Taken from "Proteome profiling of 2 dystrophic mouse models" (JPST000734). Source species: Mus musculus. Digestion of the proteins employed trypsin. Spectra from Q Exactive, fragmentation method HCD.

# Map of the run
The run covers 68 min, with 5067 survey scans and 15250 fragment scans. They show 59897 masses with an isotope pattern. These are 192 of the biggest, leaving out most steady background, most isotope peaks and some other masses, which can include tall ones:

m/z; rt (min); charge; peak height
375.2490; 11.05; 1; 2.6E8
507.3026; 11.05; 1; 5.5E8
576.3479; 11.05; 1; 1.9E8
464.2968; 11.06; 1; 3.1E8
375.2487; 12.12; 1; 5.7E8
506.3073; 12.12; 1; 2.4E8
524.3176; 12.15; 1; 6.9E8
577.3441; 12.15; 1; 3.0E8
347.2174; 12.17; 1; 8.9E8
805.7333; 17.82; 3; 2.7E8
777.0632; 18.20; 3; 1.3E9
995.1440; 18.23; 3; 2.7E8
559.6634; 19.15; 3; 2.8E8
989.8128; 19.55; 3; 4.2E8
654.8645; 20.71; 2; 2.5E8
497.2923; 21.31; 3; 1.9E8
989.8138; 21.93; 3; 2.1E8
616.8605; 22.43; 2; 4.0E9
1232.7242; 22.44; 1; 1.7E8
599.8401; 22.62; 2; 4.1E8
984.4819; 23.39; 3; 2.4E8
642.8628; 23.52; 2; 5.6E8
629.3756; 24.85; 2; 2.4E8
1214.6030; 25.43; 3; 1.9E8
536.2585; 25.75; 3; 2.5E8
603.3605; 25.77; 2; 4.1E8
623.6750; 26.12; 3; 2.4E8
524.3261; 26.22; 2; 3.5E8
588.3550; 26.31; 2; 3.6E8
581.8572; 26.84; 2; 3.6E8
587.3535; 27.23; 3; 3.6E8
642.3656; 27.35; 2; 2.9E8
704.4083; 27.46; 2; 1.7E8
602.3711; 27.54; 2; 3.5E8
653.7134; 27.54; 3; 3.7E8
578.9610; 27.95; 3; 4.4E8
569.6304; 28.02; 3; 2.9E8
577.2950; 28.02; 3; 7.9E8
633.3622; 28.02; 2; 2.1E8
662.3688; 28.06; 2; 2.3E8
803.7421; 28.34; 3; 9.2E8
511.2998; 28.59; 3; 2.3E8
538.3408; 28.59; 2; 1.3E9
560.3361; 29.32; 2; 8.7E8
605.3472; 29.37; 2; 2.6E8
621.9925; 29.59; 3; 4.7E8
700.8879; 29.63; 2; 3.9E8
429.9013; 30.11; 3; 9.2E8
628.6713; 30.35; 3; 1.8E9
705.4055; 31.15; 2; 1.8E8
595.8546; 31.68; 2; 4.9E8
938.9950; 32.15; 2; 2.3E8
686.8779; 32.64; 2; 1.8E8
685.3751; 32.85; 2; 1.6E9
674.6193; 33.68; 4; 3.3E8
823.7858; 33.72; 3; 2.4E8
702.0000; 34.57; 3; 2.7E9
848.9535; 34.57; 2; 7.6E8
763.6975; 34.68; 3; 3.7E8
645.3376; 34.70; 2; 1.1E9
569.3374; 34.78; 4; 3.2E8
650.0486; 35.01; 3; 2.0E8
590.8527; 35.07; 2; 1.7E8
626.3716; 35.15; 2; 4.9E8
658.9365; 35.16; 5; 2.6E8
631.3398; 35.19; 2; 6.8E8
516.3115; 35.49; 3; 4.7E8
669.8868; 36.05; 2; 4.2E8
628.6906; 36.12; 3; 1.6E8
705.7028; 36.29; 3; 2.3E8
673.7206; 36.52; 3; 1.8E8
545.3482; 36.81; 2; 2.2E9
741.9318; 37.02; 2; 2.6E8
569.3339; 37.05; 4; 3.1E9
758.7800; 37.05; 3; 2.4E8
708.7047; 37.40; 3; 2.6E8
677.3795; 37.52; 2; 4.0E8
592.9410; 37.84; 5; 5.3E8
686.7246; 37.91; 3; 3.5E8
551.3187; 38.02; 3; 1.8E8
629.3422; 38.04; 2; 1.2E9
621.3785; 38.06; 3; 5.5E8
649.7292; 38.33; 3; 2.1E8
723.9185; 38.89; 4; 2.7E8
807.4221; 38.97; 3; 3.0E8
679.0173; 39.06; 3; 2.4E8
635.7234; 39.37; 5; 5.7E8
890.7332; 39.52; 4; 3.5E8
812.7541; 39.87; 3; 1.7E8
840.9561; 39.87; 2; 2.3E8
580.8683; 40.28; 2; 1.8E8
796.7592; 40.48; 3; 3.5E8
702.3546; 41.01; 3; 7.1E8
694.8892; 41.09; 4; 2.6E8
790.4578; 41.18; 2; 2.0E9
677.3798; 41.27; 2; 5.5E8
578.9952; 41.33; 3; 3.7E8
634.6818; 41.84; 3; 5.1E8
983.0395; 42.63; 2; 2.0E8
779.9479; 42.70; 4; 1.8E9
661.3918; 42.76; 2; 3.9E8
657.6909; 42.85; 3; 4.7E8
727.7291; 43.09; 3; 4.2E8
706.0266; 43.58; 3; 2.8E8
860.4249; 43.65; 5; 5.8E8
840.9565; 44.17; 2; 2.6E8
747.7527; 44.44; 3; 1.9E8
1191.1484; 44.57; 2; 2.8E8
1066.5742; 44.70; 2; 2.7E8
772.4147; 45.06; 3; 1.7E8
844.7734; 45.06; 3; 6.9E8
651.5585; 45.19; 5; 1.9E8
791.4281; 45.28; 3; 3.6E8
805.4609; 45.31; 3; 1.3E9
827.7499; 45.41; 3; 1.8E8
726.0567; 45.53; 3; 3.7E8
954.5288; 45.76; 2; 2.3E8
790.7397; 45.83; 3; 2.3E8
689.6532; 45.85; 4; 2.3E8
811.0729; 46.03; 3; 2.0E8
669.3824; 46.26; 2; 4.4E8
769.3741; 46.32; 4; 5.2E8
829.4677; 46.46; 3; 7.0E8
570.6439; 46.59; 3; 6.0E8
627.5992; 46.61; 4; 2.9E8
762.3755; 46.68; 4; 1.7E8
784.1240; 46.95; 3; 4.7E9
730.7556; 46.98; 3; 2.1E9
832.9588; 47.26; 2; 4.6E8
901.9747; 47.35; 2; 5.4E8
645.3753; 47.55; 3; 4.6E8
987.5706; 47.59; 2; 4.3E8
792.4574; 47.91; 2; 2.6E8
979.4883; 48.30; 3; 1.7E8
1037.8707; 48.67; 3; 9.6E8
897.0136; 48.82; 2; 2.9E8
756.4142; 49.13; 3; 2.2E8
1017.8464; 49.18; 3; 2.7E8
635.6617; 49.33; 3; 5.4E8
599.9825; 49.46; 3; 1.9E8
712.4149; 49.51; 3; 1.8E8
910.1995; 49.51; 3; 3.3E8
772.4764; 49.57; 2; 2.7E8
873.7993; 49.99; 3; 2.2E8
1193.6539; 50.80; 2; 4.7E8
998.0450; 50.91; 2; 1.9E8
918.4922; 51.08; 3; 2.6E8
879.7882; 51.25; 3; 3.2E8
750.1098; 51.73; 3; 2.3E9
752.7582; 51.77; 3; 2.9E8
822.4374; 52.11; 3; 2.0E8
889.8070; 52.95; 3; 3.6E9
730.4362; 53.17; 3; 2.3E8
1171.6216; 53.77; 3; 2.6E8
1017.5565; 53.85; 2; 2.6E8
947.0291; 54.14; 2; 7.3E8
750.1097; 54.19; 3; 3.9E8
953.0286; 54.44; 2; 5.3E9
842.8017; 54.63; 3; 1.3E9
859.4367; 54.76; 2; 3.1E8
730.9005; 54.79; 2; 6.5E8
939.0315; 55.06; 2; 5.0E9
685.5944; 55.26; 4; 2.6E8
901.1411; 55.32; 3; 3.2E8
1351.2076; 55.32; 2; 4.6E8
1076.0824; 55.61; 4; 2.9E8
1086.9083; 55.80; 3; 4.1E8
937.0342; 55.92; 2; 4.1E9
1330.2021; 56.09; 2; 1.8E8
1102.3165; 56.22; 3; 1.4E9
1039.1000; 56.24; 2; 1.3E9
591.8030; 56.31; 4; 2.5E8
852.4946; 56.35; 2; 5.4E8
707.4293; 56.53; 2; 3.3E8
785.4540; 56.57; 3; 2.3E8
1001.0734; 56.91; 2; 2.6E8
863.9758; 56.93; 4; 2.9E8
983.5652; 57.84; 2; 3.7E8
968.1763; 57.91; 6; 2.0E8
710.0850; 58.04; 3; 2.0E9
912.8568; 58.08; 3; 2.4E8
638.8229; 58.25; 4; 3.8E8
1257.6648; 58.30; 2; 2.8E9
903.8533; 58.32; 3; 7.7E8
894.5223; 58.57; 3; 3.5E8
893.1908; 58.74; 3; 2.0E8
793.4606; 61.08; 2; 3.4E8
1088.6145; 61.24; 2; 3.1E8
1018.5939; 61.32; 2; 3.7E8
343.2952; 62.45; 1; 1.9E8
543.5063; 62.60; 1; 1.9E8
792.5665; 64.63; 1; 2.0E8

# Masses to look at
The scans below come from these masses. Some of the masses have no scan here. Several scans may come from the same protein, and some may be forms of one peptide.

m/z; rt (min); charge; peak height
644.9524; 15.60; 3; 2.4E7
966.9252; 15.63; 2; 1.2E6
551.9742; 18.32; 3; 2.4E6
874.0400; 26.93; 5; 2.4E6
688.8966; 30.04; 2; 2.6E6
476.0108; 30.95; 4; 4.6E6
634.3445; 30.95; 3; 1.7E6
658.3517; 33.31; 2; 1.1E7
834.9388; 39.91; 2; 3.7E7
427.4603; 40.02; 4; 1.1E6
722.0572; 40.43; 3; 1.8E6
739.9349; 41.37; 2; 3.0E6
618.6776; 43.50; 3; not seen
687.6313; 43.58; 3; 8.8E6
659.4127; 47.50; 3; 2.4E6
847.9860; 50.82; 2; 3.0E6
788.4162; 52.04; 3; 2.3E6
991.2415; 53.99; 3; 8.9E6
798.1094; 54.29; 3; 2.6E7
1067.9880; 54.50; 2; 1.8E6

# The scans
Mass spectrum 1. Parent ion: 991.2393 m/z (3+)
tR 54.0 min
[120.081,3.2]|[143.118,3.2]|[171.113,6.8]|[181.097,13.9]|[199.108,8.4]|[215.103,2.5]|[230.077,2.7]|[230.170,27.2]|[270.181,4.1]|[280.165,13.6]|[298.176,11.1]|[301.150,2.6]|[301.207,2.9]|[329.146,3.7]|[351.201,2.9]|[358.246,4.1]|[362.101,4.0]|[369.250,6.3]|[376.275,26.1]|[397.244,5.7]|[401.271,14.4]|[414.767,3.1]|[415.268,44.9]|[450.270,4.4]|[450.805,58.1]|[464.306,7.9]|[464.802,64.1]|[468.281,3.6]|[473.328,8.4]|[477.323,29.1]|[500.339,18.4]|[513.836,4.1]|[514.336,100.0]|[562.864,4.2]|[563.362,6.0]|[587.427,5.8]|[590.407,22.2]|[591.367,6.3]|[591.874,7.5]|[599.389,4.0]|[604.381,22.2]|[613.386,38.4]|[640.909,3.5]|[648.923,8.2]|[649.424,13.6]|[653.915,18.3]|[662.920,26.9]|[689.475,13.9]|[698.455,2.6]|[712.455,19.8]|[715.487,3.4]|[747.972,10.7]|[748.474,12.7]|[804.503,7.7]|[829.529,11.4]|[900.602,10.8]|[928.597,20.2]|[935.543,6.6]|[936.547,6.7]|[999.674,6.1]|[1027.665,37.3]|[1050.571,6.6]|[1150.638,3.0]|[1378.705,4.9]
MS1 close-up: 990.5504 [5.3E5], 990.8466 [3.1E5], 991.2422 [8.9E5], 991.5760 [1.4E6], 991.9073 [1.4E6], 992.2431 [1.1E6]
Suggested sequence: [+229.1629]-K[+229.1629]QNVVPTVVAVGGDVDMDVLTK[+229.1629]
Confidence in the match: 0.99
Peak labels:
* 376.28 = y1
* 477.32 = y2
* 590.41 = y3
* 689.48 = y4
* 804.50 = y5
* 935.54 = y6
* 1050.57 = y7
* 1378.71 = y11
* 587.43 = b1
* 715.49 = b2
* 358.25 = b2^2
* 829.53 = b3
* 415.27 = b3^2
* 928.60 = b4
* 464.80 = b4^2
* 1027.67 = b5
* 514.34 = b5^2
* 562.86 = b6^2
* 613.39 = b7^2
* 662.92 = b8^2
* 712.46 = b9^2
* 747.97 = b10^2
* 698.46 = b2-NH3
* 604.38 = b7-H2O^2
* 653.92 = b8-H2O^2
* 900.60 = a4
* 999.67 = a5
* 143.12 = internal VA-CO
* 171.11 = internal VA
* 181.10 = internal PT-H2O
* 199.11 = internal PT
* 215.10 = internal DV
* 230.08 = internal GGD
* 270.18 = internal VVA
* 280.17 = internal VPT-H2O
* 298.18 = internal VPT
* 329.15 = internal VGGD
* 362.10 = internal DMD
* 369.25 = internal VVAV
* 397.24 = internal VVPT
* 468.28 = internal PTVVA
* 230.17 = whole tag
* 748.47 = b10^2 isotope
* 936.55 = y6 isotope

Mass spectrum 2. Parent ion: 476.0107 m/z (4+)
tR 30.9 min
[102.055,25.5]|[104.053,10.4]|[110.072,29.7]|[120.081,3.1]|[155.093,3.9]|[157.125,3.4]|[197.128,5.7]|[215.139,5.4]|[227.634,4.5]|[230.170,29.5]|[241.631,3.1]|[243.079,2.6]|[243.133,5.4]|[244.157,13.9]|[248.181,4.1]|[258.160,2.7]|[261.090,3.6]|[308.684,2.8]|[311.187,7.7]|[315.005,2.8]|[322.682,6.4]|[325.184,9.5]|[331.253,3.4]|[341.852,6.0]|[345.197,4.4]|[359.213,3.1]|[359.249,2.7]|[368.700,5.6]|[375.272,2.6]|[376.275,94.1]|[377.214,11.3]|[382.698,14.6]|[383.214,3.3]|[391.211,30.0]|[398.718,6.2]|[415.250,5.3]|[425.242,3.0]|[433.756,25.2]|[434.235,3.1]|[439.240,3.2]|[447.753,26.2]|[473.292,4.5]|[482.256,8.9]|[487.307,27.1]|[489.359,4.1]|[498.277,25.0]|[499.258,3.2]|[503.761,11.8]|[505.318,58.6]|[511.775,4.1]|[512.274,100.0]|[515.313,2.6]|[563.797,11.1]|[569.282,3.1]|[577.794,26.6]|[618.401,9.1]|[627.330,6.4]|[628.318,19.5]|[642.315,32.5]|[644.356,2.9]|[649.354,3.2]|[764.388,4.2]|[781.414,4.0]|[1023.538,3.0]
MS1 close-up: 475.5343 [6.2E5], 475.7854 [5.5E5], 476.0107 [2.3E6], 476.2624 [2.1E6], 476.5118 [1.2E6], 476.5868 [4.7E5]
Suggested sequence: [+229.1629]-EREHLEMELEK[+229.1629]
Confidence in the match: 0.99
Peak labels:
* 376.28 = y1
* 505.32 = y2
* 618.40 = y3
* 359.21 = b1
* 515.31 = b2
* 258.16 = b2^2
* 644.36 = b3
* 322.68 = b3^2
* 781.41 = b4
* 391.21 = b4^2
* 447.75 = b5^2
* 1023.54 = b6
* 512.27 = b6^2
* 341.85 = b6^3
* 577.79 = b7^2
* 642.32 = b8^2
* 359.25 = y1-NH3
* 487.31 = y2-H2O
* 244.16 = y2-H2O^2
* 627.33 = b3-NH3
* 764.39 = b4-NH3
* 382.70 = b4-NH3^2
* 439.24 = b5-NH3^2
* 503.76 = b6-NH3^2
* 569.28 = b7-NH3^2
* 215.14 = internal LE-CO
* 243.08 = internal EM-H2O
* 243.13 = internal LE
* 261.09 = internal EM
* 102.06 = imm E
* 104.05 = imm M
* 110.07 = imm H
* 230.17 = whole tag

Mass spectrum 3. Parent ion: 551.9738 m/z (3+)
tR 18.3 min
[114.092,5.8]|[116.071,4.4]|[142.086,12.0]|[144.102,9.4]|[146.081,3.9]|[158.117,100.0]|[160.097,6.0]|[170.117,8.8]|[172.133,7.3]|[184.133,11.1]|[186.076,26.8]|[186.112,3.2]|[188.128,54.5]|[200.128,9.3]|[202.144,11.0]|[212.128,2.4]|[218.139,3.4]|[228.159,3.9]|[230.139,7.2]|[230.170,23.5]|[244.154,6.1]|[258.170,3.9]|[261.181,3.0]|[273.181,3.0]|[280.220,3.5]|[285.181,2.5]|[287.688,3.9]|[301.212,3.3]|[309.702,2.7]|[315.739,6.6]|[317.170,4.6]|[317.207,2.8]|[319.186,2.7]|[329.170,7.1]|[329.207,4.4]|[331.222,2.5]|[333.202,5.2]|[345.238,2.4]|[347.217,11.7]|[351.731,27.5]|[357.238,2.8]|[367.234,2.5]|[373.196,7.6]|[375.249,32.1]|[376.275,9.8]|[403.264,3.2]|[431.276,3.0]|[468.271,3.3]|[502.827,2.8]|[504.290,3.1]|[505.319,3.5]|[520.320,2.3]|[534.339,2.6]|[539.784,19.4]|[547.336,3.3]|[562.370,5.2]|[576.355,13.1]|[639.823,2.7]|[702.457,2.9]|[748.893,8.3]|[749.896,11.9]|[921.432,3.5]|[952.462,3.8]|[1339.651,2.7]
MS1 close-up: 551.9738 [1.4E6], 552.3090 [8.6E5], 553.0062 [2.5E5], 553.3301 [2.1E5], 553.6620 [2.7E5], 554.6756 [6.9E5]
Suggested sequence: [+229.1629]-K[+229.1629]DTC[+57.0215]DAEK[+229.1629]
Confidence in the match: 0.95
Peak labels:
* 376.28 = y1
* 505.32 = y2
* 576.36 = y3
* 952.46 = y6
* 702.46 = b2
* 351.73 = b2^2
* 539.78 = b5^2
* 639.82 = b7^2
* 244.15 = y2-H2O^2
* 230.17 = whole tag

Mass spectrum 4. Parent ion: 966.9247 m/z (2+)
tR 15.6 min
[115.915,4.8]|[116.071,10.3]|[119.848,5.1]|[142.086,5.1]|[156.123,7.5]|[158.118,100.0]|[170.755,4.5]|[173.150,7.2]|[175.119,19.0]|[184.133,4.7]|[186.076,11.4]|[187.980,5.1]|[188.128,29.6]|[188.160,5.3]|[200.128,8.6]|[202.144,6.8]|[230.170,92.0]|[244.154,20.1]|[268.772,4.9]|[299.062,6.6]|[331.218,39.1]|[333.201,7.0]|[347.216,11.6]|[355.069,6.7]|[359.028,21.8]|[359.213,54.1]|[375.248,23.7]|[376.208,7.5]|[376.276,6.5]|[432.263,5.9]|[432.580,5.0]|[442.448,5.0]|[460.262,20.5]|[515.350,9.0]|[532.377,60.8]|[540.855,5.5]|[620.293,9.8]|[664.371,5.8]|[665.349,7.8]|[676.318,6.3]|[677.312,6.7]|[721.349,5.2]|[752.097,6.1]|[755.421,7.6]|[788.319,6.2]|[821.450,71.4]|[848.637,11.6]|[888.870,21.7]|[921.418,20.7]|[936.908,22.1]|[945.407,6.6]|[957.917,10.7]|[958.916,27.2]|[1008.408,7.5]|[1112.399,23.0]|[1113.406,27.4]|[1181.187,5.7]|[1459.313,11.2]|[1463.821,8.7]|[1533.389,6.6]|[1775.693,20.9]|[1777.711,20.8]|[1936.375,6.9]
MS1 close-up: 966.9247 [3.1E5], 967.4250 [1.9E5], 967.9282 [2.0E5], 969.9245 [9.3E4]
Suggested sequence: [+229.1629]-ETC[+57.0215]GC[+57.0215]C[+57.0215]DC[+57.0215]EK[+229.1629]R
Confidence in the match: 0.99
Peak labels:
* 175.12 = y1
* 532.38 = y2
* 821.45 = y4
* 359.21 = b1
* 460.26 = b2
* 620.29 = b3
* 677.31 = b4
* 1112.40 = b7
* 515.35 = y2-NH3
* 331.22 = a1
* 432.26 = a2
* 957.92 = p-H2O^2
* 230.17 = whole tag
* 1113.41 = b7 isotope

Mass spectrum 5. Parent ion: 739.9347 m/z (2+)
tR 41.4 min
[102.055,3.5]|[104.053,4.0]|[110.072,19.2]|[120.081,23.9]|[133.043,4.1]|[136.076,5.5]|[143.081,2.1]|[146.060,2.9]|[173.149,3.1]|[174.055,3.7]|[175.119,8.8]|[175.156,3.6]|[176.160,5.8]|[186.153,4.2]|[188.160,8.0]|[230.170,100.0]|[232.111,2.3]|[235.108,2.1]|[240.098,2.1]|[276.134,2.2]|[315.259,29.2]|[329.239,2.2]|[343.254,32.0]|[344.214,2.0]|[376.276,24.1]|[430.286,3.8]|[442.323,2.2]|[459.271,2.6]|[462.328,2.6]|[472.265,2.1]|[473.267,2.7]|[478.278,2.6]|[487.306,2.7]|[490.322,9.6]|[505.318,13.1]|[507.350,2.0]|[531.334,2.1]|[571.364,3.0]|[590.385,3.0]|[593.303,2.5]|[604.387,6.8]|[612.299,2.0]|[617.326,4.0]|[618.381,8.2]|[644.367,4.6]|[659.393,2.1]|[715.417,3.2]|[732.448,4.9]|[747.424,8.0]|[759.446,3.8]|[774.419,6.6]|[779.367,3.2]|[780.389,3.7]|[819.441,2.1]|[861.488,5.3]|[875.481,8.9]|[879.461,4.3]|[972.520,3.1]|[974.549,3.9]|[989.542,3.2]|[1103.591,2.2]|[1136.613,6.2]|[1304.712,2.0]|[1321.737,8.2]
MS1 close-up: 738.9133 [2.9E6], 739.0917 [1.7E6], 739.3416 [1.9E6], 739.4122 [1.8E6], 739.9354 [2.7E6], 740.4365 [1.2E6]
Suggested sequence: [+229.1629]-IFQEQVEK[+229.1629]
Confidence in the match: 0.99
Peak labels:
* 376.28 = y1
* 505.32 = y2
* 604.39 = y3
* 732.45 = y4
* 861.49 = y5
* 989.54 = y6
* 1136.61 = y7
* 343.25 = b1
* 490.32 = b2
* 618.38 = b3
* 747.42 = b4
* 875.48 = b5
* 974.55 = b6
* 1103.59 = b7
* 487.31 = y2-H2O
* 715.42 = y4-NH3
* 972.52 = y6-NH3
* 315.26 = a1
* 462.33 = a2
* 590.39 = a3
* 276.13 = internal FQ
* 102.06 = imm E
* 120.08 = imm F
* 230.17 = whole tag

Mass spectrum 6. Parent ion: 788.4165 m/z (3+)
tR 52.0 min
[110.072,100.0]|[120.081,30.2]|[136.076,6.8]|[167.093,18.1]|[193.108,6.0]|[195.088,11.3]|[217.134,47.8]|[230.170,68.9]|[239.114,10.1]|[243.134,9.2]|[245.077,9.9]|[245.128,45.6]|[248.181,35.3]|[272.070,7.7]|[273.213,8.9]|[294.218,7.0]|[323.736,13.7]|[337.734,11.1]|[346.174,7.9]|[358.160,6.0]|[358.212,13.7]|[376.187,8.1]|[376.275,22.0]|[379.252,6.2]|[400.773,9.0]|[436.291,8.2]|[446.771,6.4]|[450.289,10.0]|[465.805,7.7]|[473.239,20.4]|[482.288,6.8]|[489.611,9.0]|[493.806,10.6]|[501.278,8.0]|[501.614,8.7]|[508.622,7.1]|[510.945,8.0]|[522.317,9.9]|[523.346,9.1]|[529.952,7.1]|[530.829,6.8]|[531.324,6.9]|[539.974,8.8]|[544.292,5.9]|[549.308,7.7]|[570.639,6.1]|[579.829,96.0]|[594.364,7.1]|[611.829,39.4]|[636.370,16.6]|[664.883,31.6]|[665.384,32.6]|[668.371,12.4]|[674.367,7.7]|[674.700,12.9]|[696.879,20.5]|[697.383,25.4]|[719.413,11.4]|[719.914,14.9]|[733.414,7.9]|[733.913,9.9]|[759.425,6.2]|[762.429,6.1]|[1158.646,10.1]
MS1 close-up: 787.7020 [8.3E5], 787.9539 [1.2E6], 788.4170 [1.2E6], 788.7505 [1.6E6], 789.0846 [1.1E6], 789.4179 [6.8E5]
Suggested sequence: [+229.1629]-K[+229.1629]SM[+15.9949]AASGN[+0.9840]LGHTPFLDEL
Confidence in the match: 0.40
Peak labels:
* 294.22 = b1^2
* 337.73 = b2^2
* 446.77 = b4^2
* 482.29 = b5^2
* 611.83 = b8^2
* 668.37 = b9^2
* 696.88 = b10^2
* 243.13 = y2-H2O
* 358.16 = y3-H2O
* 1158.65 = b8-CH4SO
* 346.17 = internal TPF
* 358.21 = internal PFL
* 376.19 = internal FLD
* 473.24 = internal PFLD
* 110.07 = imm H
* 120.08 = imm F
* 230.17 = whole tag
* 697.38 = b10^2 isotope

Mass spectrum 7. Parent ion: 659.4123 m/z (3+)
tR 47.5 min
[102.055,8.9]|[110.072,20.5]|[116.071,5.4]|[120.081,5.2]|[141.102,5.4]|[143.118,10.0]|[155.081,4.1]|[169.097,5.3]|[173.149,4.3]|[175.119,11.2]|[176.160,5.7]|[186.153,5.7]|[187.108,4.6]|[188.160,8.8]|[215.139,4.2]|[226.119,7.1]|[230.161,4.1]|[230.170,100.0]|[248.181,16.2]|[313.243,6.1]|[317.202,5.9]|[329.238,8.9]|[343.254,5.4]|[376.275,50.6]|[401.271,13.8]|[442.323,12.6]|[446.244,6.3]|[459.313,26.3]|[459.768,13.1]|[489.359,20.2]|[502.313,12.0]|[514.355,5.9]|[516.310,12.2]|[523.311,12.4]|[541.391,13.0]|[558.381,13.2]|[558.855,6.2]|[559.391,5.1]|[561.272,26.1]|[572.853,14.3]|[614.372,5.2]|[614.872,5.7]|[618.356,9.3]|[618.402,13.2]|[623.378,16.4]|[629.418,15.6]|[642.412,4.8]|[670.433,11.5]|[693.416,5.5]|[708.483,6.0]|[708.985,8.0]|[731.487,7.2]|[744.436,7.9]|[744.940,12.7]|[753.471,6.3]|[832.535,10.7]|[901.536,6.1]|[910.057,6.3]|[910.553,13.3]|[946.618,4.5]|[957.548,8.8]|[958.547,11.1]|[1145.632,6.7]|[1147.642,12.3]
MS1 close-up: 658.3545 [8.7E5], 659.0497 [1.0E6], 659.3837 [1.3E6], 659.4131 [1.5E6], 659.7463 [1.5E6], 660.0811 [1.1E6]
Suggested sequence: [+229.1629]-SEDK[+229.1629]ILTIEIK[+229.1629]
Confidence in the match: 0.99
Peak labels:
* 376.28 = y1
* 489.36 = y2
* 618.40 = y3
* 731.49 = y4
* 832.54 = y5
* 708.48 = y8^2
* 317.20 = b1
* 446.24 = b2
* 561.27 = b3
* 459.77 = b4^2
* 516.31 = b5^2
* 572.85 = b6^2
* 623.38 = b7^2
* 744.44 = b9^2
* 614.37 = b7-H2O^2
* 102.06 = imm E
* 230.17 = whole tag
* 614.87 = b7-H2O^2 isotope
* 708.99 = y8^2 isotope
* 744.94 = b9^2 isotope

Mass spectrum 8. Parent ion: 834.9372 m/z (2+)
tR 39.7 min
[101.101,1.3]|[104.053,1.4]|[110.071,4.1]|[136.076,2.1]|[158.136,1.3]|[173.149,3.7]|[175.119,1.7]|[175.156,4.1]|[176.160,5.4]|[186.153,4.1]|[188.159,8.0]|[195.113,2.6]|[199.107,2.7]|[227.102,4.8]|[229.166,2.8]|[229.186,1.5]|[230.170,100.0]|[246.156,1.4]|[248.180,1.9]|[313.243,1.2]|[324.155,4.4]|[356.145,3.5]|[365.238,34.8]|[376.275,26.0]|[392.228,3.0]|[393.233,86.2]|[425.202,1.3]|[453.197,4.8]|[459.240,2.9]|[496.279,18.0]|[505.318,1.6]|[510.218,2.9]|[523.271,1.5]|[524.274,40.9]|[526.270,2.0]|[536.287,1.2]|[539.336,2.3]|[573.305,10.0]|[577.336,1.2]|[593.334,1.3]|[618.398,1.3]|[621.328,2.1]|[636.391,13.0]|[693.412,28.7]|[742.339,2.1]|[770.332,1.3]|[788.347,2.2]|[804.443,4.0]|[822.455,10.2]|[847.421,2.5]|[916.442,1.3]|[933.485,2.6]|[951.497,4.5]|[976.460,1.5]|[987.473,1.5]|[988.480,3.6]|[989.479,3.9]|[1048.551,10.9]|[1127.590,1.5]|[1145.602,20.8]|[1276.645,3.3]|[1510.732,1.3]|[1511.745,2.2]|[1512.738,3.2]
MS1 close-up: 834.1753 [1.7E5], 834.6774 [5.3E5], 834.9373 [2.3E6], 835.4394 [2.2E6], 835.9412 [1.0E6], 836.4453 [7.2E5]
Suggested sequence: [+229.1629]-YMPPEEGPYK[+229.1629]
Confidence in the match: 0.99
Peak labels:
* 376.28 = y1
* 539.34 = y2
* 636.39 = y3
* 693.41 = y4
* 822.46 = y5
* 951.50 = y6
* 1048.55 = y7
* 1145.60 = y8
* 573.31 = y8^2
* 1276.65 = y9
* 393.23 = b1
* 524.27 = b2
* 621.33 = b3
* 847.42 = b5
* 976.46 = b6
* 804.44 = y5-H2O
* 933.49 = y6-H2O
* 1127.59 = y8-H2O
* 365.24 = a1
* 496.28 = a2
* 593.33 = a3
* 195.11 = internal PP
* 199.11 = internal PE-CO
* 227.10 = internal PE
* 324.16 = internal PPE
* 356.15 = internal PEE
* 453.20 = internal PPEE
* 510.22 = internal PPEEG
* 104.05 = imm M
* 136.08 = imm Y
* 230.17 = whole tag

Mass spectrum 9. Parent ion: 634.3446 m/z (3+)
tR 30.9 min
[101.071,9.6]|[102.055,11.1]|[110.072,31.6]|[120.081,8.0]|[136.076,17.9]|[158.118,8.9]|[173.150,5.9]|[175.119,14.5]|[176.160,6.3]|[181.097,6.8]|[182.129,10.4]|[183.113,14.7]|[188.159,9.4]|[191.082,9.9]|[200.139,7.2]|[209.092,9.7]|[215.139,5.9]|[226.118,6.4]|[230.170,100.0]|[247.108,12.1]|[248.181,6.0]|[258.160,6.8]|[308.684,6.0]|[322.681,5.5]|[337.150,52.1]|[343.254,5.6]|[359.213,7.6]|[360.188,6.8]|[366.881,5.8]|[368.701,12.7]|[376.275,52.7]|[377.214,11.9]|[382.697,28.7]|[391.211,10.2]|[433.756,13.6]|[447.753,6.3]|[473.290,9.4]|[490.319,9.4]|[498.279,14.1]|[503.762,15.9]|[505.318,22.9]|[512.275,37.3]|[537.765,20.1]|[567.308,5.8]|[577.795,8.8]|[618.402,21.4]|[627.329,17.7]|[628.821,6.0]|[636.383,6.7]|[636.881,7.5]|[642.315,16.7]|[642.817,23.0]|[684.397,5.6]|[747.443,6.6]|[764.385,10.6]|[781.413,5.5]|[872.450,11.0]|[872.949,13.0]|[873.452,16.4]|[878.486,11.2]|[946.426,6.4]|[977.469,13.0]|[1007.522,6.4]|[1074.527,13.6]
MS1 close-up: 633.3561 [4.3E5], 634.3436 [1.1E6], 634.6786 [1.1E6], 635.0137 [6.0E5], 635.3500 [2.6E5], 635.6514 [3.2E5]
Same neutral mass as scan 2, at another charge and at about the same time. Recurring here: scan 2's b4^2, b5^2, b6^2, b7^2, b8^2, y1, y2 and y3.
Suggested sequence: [+229.1629]-EREHLEMELEK[+229.1629]
Confidence in the match: 0.99
Peak labels:
* 376.28 = y1
* 505.32 = y2
* 618.40 = y3
* 747.44 = y4
* 878.49 = y5
* 1007.52 = y6
* 359.21 = b1
* 258.16 = b2^2
* 322.68 = b3^2
* 781.41 = b4
* 391.21 = b4^2
* 447.75 = b5^2
* 512.28 = b6^2
* 577.80 = b7^2
* 642.32 = b8^2
* 627.33 = b3-NH3
* 764.39 = b4-NH3
* 382.70 = b4-NH3^2
* 503.76 = b6-NH3^2
* 102.06 = imm E
* 110.07 = imm H
* 230.17 = whole tag
* 642.82 = b8^2 isotope

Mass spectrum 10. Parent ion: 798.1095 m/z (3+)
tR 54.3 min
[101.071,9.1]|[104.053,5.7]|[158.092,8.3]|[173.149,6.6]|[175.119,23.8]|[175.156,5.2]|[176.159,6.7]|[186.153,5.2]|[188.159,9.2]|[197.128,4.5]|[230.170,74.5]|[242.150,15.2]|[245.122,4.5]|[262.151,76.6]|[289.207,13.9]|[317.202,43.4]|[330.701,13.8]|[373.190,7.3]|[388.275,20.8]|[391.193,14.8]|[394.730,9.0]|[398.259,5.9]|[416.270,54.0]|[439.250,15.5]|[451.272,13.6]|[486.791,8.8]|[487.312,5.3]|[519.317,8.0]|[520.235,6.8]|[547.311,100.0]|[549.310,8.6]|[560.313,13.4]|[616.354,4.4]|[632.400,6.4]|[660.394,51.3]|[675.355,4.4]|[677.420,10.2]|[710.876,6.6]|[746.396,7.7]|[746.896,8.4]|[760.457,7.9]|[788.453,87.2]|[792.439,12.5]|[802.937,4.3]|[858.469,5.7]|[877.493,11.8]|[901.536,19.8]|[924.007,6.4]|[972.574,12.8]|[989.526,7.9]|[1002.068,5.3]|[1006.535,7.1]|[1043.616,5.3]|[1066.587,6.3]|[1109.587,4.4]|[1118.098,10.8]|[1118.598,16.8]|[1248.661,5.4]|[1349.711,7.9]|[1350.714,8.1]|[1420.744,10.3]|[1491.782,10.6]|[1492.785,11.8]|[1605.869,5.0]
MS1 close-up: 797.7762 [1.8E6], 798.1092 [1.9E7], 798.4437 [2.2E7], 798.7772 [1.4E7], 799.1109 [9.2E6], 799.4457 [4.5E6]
Suggested sequence: [+229.1629]-SVMLQIAATELEK[+229.1629]EESR
Confidence in the match: 0.99
Peak labels:
* 175.12 = y1
* 262.15 = y2
* 391.19 = y3
* 520.24 = y4
* 877.49 = y5
* 439.25 = y5^2
* 1006.54 = y6
* 560.31 = y7^2
* 1248.66 = y8
* 1349.71 = y9
* 675.36 = y9^2
* 1420.74 = y10
* 710.88 = y10^2
* 1491.78 = y11
* 746.40 = y11^2
* 802.94 = y12^2
* 317.20 = b1
* 416.27 = b2
* 547.31 = b3
* 660.39 = b4
* 788.45 = b5
* 901.54 = b6
* 972.57 = b7
* 1043.62 = b8
* 158.09 = y1-NH3
* 245.12 = y2-NH3
* 398.26 = b2-H2O
* 289.21 = a1
* 388.28 = a2
* 519.32 = a3
* 632.40 = a4
* 760.46 = a5
* 792.44 = p-NH3^3
* 242.15 = internal LQ
* 373.19 = internal MLQ
* 101.07 = imm Q
* 104.05 = imm M
* 230.17 = whole tag
* 746.90 = y11^2 isotope
* 1350.71 = y9 isotope
* 1492.79 = y11 isotope

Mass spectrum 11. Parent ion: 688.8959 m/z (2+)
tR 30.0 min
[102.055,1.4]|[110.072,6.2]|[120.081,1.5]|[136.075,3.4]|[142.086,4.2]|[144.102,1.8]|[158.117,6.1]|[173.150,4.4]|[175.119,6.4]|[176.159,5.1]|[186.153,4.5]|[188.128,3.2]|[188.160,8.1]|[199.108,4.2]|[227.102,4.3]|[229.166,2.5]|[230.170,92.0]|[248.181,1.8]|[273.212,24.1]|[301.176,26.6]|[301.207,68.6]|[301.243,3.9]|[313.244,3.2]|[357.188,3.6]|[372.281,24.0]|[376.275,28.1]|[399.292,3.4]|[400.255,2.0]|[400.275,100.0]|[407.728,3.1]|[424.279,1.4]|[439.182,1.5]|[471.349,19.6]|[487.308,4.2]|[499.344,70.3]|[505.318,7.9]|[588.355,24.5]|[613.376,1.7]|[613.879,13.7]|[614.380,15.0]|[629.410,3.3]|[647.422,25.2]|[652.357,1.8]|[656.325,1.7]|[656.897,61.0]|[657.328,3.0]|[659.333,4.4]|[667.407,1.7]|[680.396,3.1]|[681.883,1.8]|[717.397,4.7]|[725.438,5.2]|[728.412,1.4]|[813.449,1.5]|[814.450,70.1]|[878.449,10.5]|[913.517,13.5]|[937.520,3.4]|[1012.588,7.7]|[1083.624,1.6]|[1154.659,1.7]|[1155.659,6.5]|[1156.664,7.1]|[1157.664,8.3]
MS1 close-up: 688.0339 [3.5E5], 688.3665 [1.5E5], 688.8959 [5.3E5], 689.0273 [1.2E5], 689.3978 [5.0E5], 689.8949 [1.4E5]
Suggested sequence: [+229.1629]-AVVPEM[+15.9949]EK[+229.1629]
Confidence in the match: 0.99
Peak labels:
* 376.28 = y1
* 505.32 = y2
* 652.36 = y3
* 878.45 = y5
* 301.21 = b1
* 400.28 = b2
* 499.34 = b3
* 725.44 = b5
* 487.31 = y2-H2O
* 588.36 = y3-CH4SO
* 717.40 = y4-CH4SO
* 814.45 = y5-CH4SO
* 913.52 = y6-CH4SO
* 1012.59 = y7-CH4SO
* 937.52 = b7-CH4SO
* 273.21 = a1
* 372.28 = a2
* 471.35 = a3
* 656.90 = p-CH4SO^2
* 199.11 = internal PE-CO
* 227.10 = internal PE
* 102.06 = imm E
* 230.17 = whole tag

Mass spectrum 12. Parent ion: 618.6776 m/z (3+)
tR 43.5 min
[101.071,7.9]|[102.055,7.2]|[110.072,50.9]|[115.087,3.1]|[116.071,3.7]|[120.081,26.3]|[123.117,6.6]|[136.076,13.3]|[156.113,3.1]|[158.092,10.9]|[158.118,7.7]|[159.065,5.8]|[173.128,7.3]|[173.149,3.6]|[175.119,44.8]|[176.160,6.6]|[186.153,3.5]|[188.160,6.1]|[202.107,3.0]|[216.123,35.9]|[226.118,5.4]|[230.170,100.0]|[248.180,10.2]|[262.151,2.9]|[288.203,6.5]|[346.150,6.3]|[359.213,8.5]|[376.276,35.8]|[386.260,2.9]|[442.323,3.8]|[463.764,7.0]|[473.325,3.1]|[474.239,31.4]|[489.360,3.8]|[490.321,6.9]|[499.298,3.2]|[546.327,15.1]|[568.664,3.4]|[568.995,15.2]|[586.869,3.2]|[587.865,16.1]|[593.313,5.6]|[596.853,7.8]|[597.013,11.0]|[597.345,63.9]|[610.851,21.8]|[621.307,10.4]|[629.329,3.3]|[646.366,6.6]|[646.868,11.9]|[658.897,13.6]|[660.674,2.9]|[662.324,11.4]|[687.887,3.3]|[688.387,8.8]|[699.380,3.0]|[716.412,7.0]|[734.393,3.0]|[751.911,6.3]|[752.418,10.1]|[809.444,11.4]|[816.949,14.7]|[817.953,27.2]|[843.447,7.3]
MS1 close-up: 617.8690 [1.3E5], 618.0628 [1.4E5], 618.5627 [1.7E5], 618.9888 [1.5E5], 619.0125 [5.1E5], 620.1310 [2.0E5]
Suggested sequence: [+229.1629]-EDFIK[+229.1629]EAM[+15.9949]QIR
Confidence in the match: 0.99
Peak labels:
* 175.12 = y1
* 288.20 = y2
* 359.21 = b1
* 474.24 = b2
* 621.31 = b3
* 734.39 = b4
* 546.33 = b5^2
* 610.85 = b6^2
* 646.37 = b7^2
* 158.09 = y1-NH3
* 499.30 = y4-CH4SO
* 699.38 = y6-CH4SO
* 593.31 = a3
* 597.35 = p-CH4SO^3
* 101.07 = imm Q
* 102.06 = imm E
* 120.08 = imm F
* 230.17 = whole tag

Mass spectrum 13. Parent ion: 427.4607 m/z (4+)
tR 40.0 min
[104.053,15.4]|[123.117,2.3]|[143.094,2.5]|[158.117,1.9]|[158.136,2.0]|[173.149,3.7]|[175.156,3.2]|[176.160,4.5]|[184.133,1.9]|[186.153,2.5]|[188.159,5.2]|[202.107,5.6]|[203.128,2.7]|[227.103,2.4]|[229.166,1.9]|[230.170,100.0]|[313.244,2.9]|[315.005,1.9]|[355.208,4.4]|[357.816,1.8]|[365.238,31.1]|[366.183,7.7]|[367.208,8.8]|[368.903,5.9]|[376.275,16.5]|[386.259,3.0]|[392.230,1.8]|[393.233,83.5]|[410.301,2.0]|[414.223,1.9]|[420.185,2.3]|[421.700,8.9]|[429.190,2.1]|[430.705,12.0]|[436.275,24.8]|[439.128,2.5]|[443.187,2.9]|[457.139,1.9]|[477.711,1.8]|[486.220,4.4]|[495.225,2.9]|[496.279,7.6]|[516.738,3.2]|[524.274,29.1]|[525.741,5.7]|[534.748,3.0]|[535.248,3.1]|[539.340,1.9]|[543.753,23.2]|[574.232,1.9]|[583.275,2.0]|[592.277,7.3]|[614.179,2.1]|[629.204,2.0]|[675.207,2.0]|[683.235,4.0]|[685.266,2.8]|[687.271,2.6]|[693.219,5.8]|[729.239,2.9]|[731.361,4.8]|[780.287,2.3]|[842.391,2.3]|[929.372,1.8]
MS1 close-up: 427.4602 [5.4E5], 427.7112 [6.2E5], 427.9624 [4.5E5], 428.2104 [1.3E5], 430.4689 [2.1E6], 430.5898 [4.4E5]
Suggested sequence: none found

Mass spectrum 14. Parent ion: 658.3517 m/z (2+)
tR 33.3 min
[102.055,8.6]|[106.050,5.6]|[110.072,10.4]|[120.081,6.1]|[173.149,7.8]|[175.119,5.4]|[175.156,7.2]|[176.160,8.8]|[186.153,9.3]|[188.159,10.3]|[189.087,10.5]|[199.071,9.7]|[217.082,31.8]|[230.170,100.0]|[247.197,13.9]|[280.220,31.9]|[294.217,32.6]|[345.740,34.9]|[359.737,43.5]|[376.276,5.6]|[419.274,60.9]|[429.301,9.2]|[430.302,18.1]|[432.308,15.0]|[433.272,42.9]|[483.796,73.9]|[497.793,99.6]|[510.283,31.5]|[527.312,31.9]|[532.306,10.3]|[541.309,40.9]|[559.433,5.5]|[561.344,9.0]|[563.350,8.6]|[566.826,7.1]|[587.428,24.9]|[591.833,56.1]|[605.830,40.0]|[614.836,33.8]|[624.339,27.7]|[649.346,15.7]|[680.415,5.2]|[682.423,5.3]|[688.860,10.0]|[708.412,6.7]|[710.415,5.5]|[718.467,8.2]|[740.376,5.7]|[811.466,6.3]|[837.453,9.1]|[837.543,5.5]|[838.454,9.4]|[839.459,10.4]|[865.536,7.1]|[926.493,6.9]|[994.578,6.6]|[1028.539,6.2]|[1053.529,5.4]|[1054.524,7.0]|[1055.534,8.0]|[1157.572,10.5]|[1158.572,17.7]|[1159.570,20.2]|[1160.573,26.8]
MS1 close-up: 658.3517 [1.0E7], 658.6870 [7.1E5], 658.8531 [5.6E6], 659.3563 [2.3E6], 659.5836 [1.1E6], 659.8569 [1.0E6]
Suggested sequence: [+229.1629]-K[+229.1629]MFESES
Confidence in the match: 0.95
Peak labels:
* 106.05 = y1
* 587.43 = b1
* 718.47 = b2
* 865.54 = b3
* 994.58 = b4
* 497.79 = b4^2
* 541.31 = b5^2
* 605.83 = b6^2
* 217.08 = y2-H2O
* 532.31 = b5-H2O^2
* 559.43 = a1
* 837.54 = a3
* 649.35 = p-H2O^2
* 102.06 = imm E
* 120.08 = imm F
* 230.17 = whole tag

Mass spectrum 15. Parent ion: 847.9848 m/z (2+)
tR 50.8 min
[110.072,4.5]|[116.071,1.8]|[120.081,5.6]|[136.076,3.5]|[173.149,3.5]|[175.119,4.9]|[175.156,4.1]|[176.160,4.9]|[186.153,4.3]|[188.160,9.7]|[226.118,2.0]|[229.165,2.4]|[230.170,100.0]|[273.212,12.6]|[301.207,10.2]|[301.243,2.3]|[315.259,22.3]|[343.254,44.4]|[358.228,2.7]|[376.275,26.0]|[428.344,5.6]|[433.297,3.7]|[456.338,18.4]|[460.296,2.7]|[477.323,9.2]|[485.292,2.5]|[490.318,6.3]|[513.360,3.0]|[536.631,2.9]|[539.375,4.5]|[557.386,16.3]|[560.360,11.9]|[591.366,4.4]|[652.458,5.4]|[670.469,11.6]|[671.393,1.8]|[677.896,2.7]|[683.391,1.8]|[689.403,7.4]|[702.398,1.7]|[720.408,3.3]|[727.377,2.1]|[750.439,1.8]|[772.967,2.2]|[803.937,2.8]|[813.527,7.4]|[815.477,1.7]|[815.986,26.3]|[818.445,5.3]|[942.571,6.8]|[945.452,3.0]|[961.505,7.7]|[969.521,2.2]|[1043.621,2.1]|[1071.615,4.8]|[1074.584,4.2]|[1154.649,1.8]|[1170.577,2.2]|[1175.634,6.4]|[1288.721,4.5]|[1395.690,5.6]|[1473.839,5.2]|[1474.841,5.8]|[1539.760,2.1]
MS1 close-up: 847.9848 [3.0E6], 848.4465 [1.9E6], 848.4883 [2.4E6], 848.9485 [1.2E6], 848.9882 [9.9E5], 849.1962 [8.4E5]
Suggested sequence: [+229.1629]-LITLE[+14.0157]EEM[+15.9949]TK[+229.1629]
Confidence in the match: 0.90
Peak labels:
* 376.28 = y1
* 477.32 = y2
* 343.25 = b1
* 456.34 = b2
* 557.39 = b3
* 670.47 = b4
* 813.53 = b5
* 942.57 = b6
* 1071.62 = b7
* 460.30 = y2-NH3
* 560.36 = y3-CH4SO
* 689.40 = y4-CH4SO
* 818.45 = y5-CH4SO
* 961.51 = y6-CH4SO
* 1074.58 = y7-CH4SO
* 1175.63 = y8-CH4SO
* 1288.72 = y9-CH4SO
* 539.38 = b3-H2O
* 652.46 = b4-H2O
* 1154.65 = b8-CH4SO
* 315.26 = a1
* 428.34 = a2
* 1043.62 = a7
* 815.99 = p-CH4SO^2
* 230.17 = whole tag

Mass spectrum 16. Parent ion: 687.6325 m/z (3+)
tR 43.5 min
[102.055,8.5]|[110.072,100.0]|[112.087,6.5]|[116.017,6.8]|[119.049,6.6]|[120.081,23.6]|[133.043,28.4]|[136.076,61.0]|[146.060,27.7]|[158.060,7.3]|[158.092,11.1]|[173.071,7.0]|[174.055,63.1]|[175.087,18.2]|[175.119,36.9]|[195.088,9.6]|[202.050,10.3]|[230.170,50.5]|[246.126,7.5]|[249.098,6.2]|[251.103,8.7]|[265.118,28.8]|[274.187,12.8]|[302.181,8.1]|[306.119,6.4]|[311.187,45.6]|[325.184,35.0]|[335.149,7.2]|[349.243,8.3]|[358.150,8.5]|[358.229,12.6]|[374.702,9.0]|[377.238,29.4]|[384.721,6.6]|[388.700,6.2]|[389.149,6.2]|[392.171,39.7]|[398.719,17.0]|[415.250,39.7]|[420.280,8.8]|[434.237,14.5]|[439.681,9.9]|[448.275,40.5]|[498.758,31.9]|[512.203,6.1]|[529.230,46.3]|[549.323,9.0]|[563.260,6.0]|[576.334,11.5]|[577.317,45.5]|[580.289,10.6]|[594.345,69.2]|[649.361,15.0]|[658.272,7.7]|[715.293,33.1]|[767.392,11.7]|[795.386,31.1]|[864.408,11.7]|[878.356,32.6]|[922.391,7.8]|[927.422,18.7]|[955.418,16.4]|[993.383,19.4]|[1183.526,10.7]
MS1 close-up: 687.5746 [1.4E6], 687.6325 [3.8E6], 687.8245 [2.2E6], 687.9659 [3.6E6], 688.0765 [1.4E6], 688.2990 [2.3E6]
Suggested sequence: [+229.1629]-FAEW[+31.9898]C[+57.0215]LDYGEHGC[+57.0215]R
Confidence in the match: 0.90
Peak labels:
* 175.12 = y1
* 335.15 = y2
* 392.17 = y3
* 529.23 = y4
* 265.12 = y4^2
* 658.27 = y5
* 715.29 = y6
* 358.15 = y6^2
* 878.36 = y7
* 439.68 = y7^2
* 993.38 = y8
* 377.24 = b1
* 448.28 = b2
* 577.32 = b3
* 795.39 = b4
* 955.42 = b5
* 1183.53 = b7
* 158.09 = y1-NH3
* 512.20 = y4-NH3
* 349.24 = a1
* 420.28 = a2
* 549.32 = a3
* 767.39 = a4
* 927.42 = a5
* 195.09 = internal HG
* 389.15 = internal C[+57.0215]LD
* 102.06 = imm E
* 110.07 = imm H
* 112.09 = imm R-NH3
* 120.08 = imm F
* 133.04 = imm C(cam)
* 136.08 = imm Y
* 230.17 = whole tag

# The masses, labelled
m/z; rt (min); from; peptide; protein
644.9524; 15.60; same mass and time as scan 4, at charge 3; [+229.1629]-ETC[+57.0215]GC[+57.0215]C[+57.0215]DC[+57.0215]EK[+229.1629]R; Col6a2
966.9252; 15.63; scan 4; [+229.1629]-ETC[+57.0215]GC[+57.0215]C[+57.0215]DC[+57.0215]EK[+229.1629]R; Col6a2
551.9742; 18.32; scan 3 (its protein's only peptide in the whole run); [+229.1629]-K[+229.1629]DTC[+57.0215]DAEK[+229.1629]; Ubr3 (rests on one peptide)
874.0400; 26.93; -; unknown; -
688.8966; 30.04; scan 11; [+229.1629]-AVVPEM[+15.9949]EK[+229.1629]; Dhrs4
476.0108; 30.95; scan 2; [+229.1629]-EREHLEMELEK[+229.1629]; Ktn1
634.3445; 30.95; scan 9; [+229.1629]-EREHLEMELEK[+229.1629]; Ktn1
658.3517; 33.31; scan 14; [+229.1629]-K[+229.1629]MFESES; Tnni2
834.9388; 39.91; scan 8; [+229.1629]-YMPPEEGPYK[+229.1629]; Flnc
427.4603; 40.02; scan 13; unknown; -
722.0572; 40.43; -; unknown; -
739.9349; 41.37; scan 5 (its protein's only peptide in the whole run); [+229.1629]-IFQEQVEK[+229.1629]; Nr2f2 (or a close relative) (rests on one peptide)
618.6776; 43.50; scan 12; [+229.1629]-EDFIK[+229.1629]EAM[+15.9949]QIR; Dhrs4
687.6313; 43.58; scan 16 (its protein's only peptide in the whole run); [+229.1629]-FAEW[+31.9898]C[+57.0215]LDYGEHGC[+57.0215]R; Lancl1 (rests on one peptide)
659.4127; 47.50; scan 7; [+229.1629]-SEDK[+229.1629]ILTIEIK[+229.1629]; Dnajb4
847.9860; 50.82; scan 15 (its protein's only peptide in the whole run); [+229.1629]-LITLE[+14.0157]EEM[+15.9949]TK[+229.1629]; P4hb (rests on one peptide)
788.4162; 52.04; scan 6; [+229.1629]-K[+229.1629]SM[+15.9949]AASGN[+0.9840]LGHTPFLDEL (only a guess); Uqcrc2, if the peptide is right
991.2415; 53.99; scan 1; [+229.1629]-K[+229.1629]QNVVPTVVAVGGDVDMDVLTK[+229.1629]; Col6a2
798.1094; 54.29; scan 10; [+229.1629]-SVMLQIAATELEK[+229.1629]EESR; Tnni2
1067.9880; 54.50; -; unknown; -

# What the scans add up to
- Scans 1 and 4: 2 peptides of Collagen alpha-2(VI) chain (Col6a2, Q02788). These scans cover residues 615-625 and 981-1002 of its 1034 residues.
- Scans 10 and 14: 2 peptides of Troponin I, fast skeletal muscle (Tnni2, P13412). These scans cover residues 20-36 and 176-182 of its 182 residues.
- Scans 11 and 12: 2 peptides of Dehydrogenase/reductase SDR family member 4 (Dhrs4, Q99LB2). These scans cover residues 152-159 and 231-241 of its 279 residues.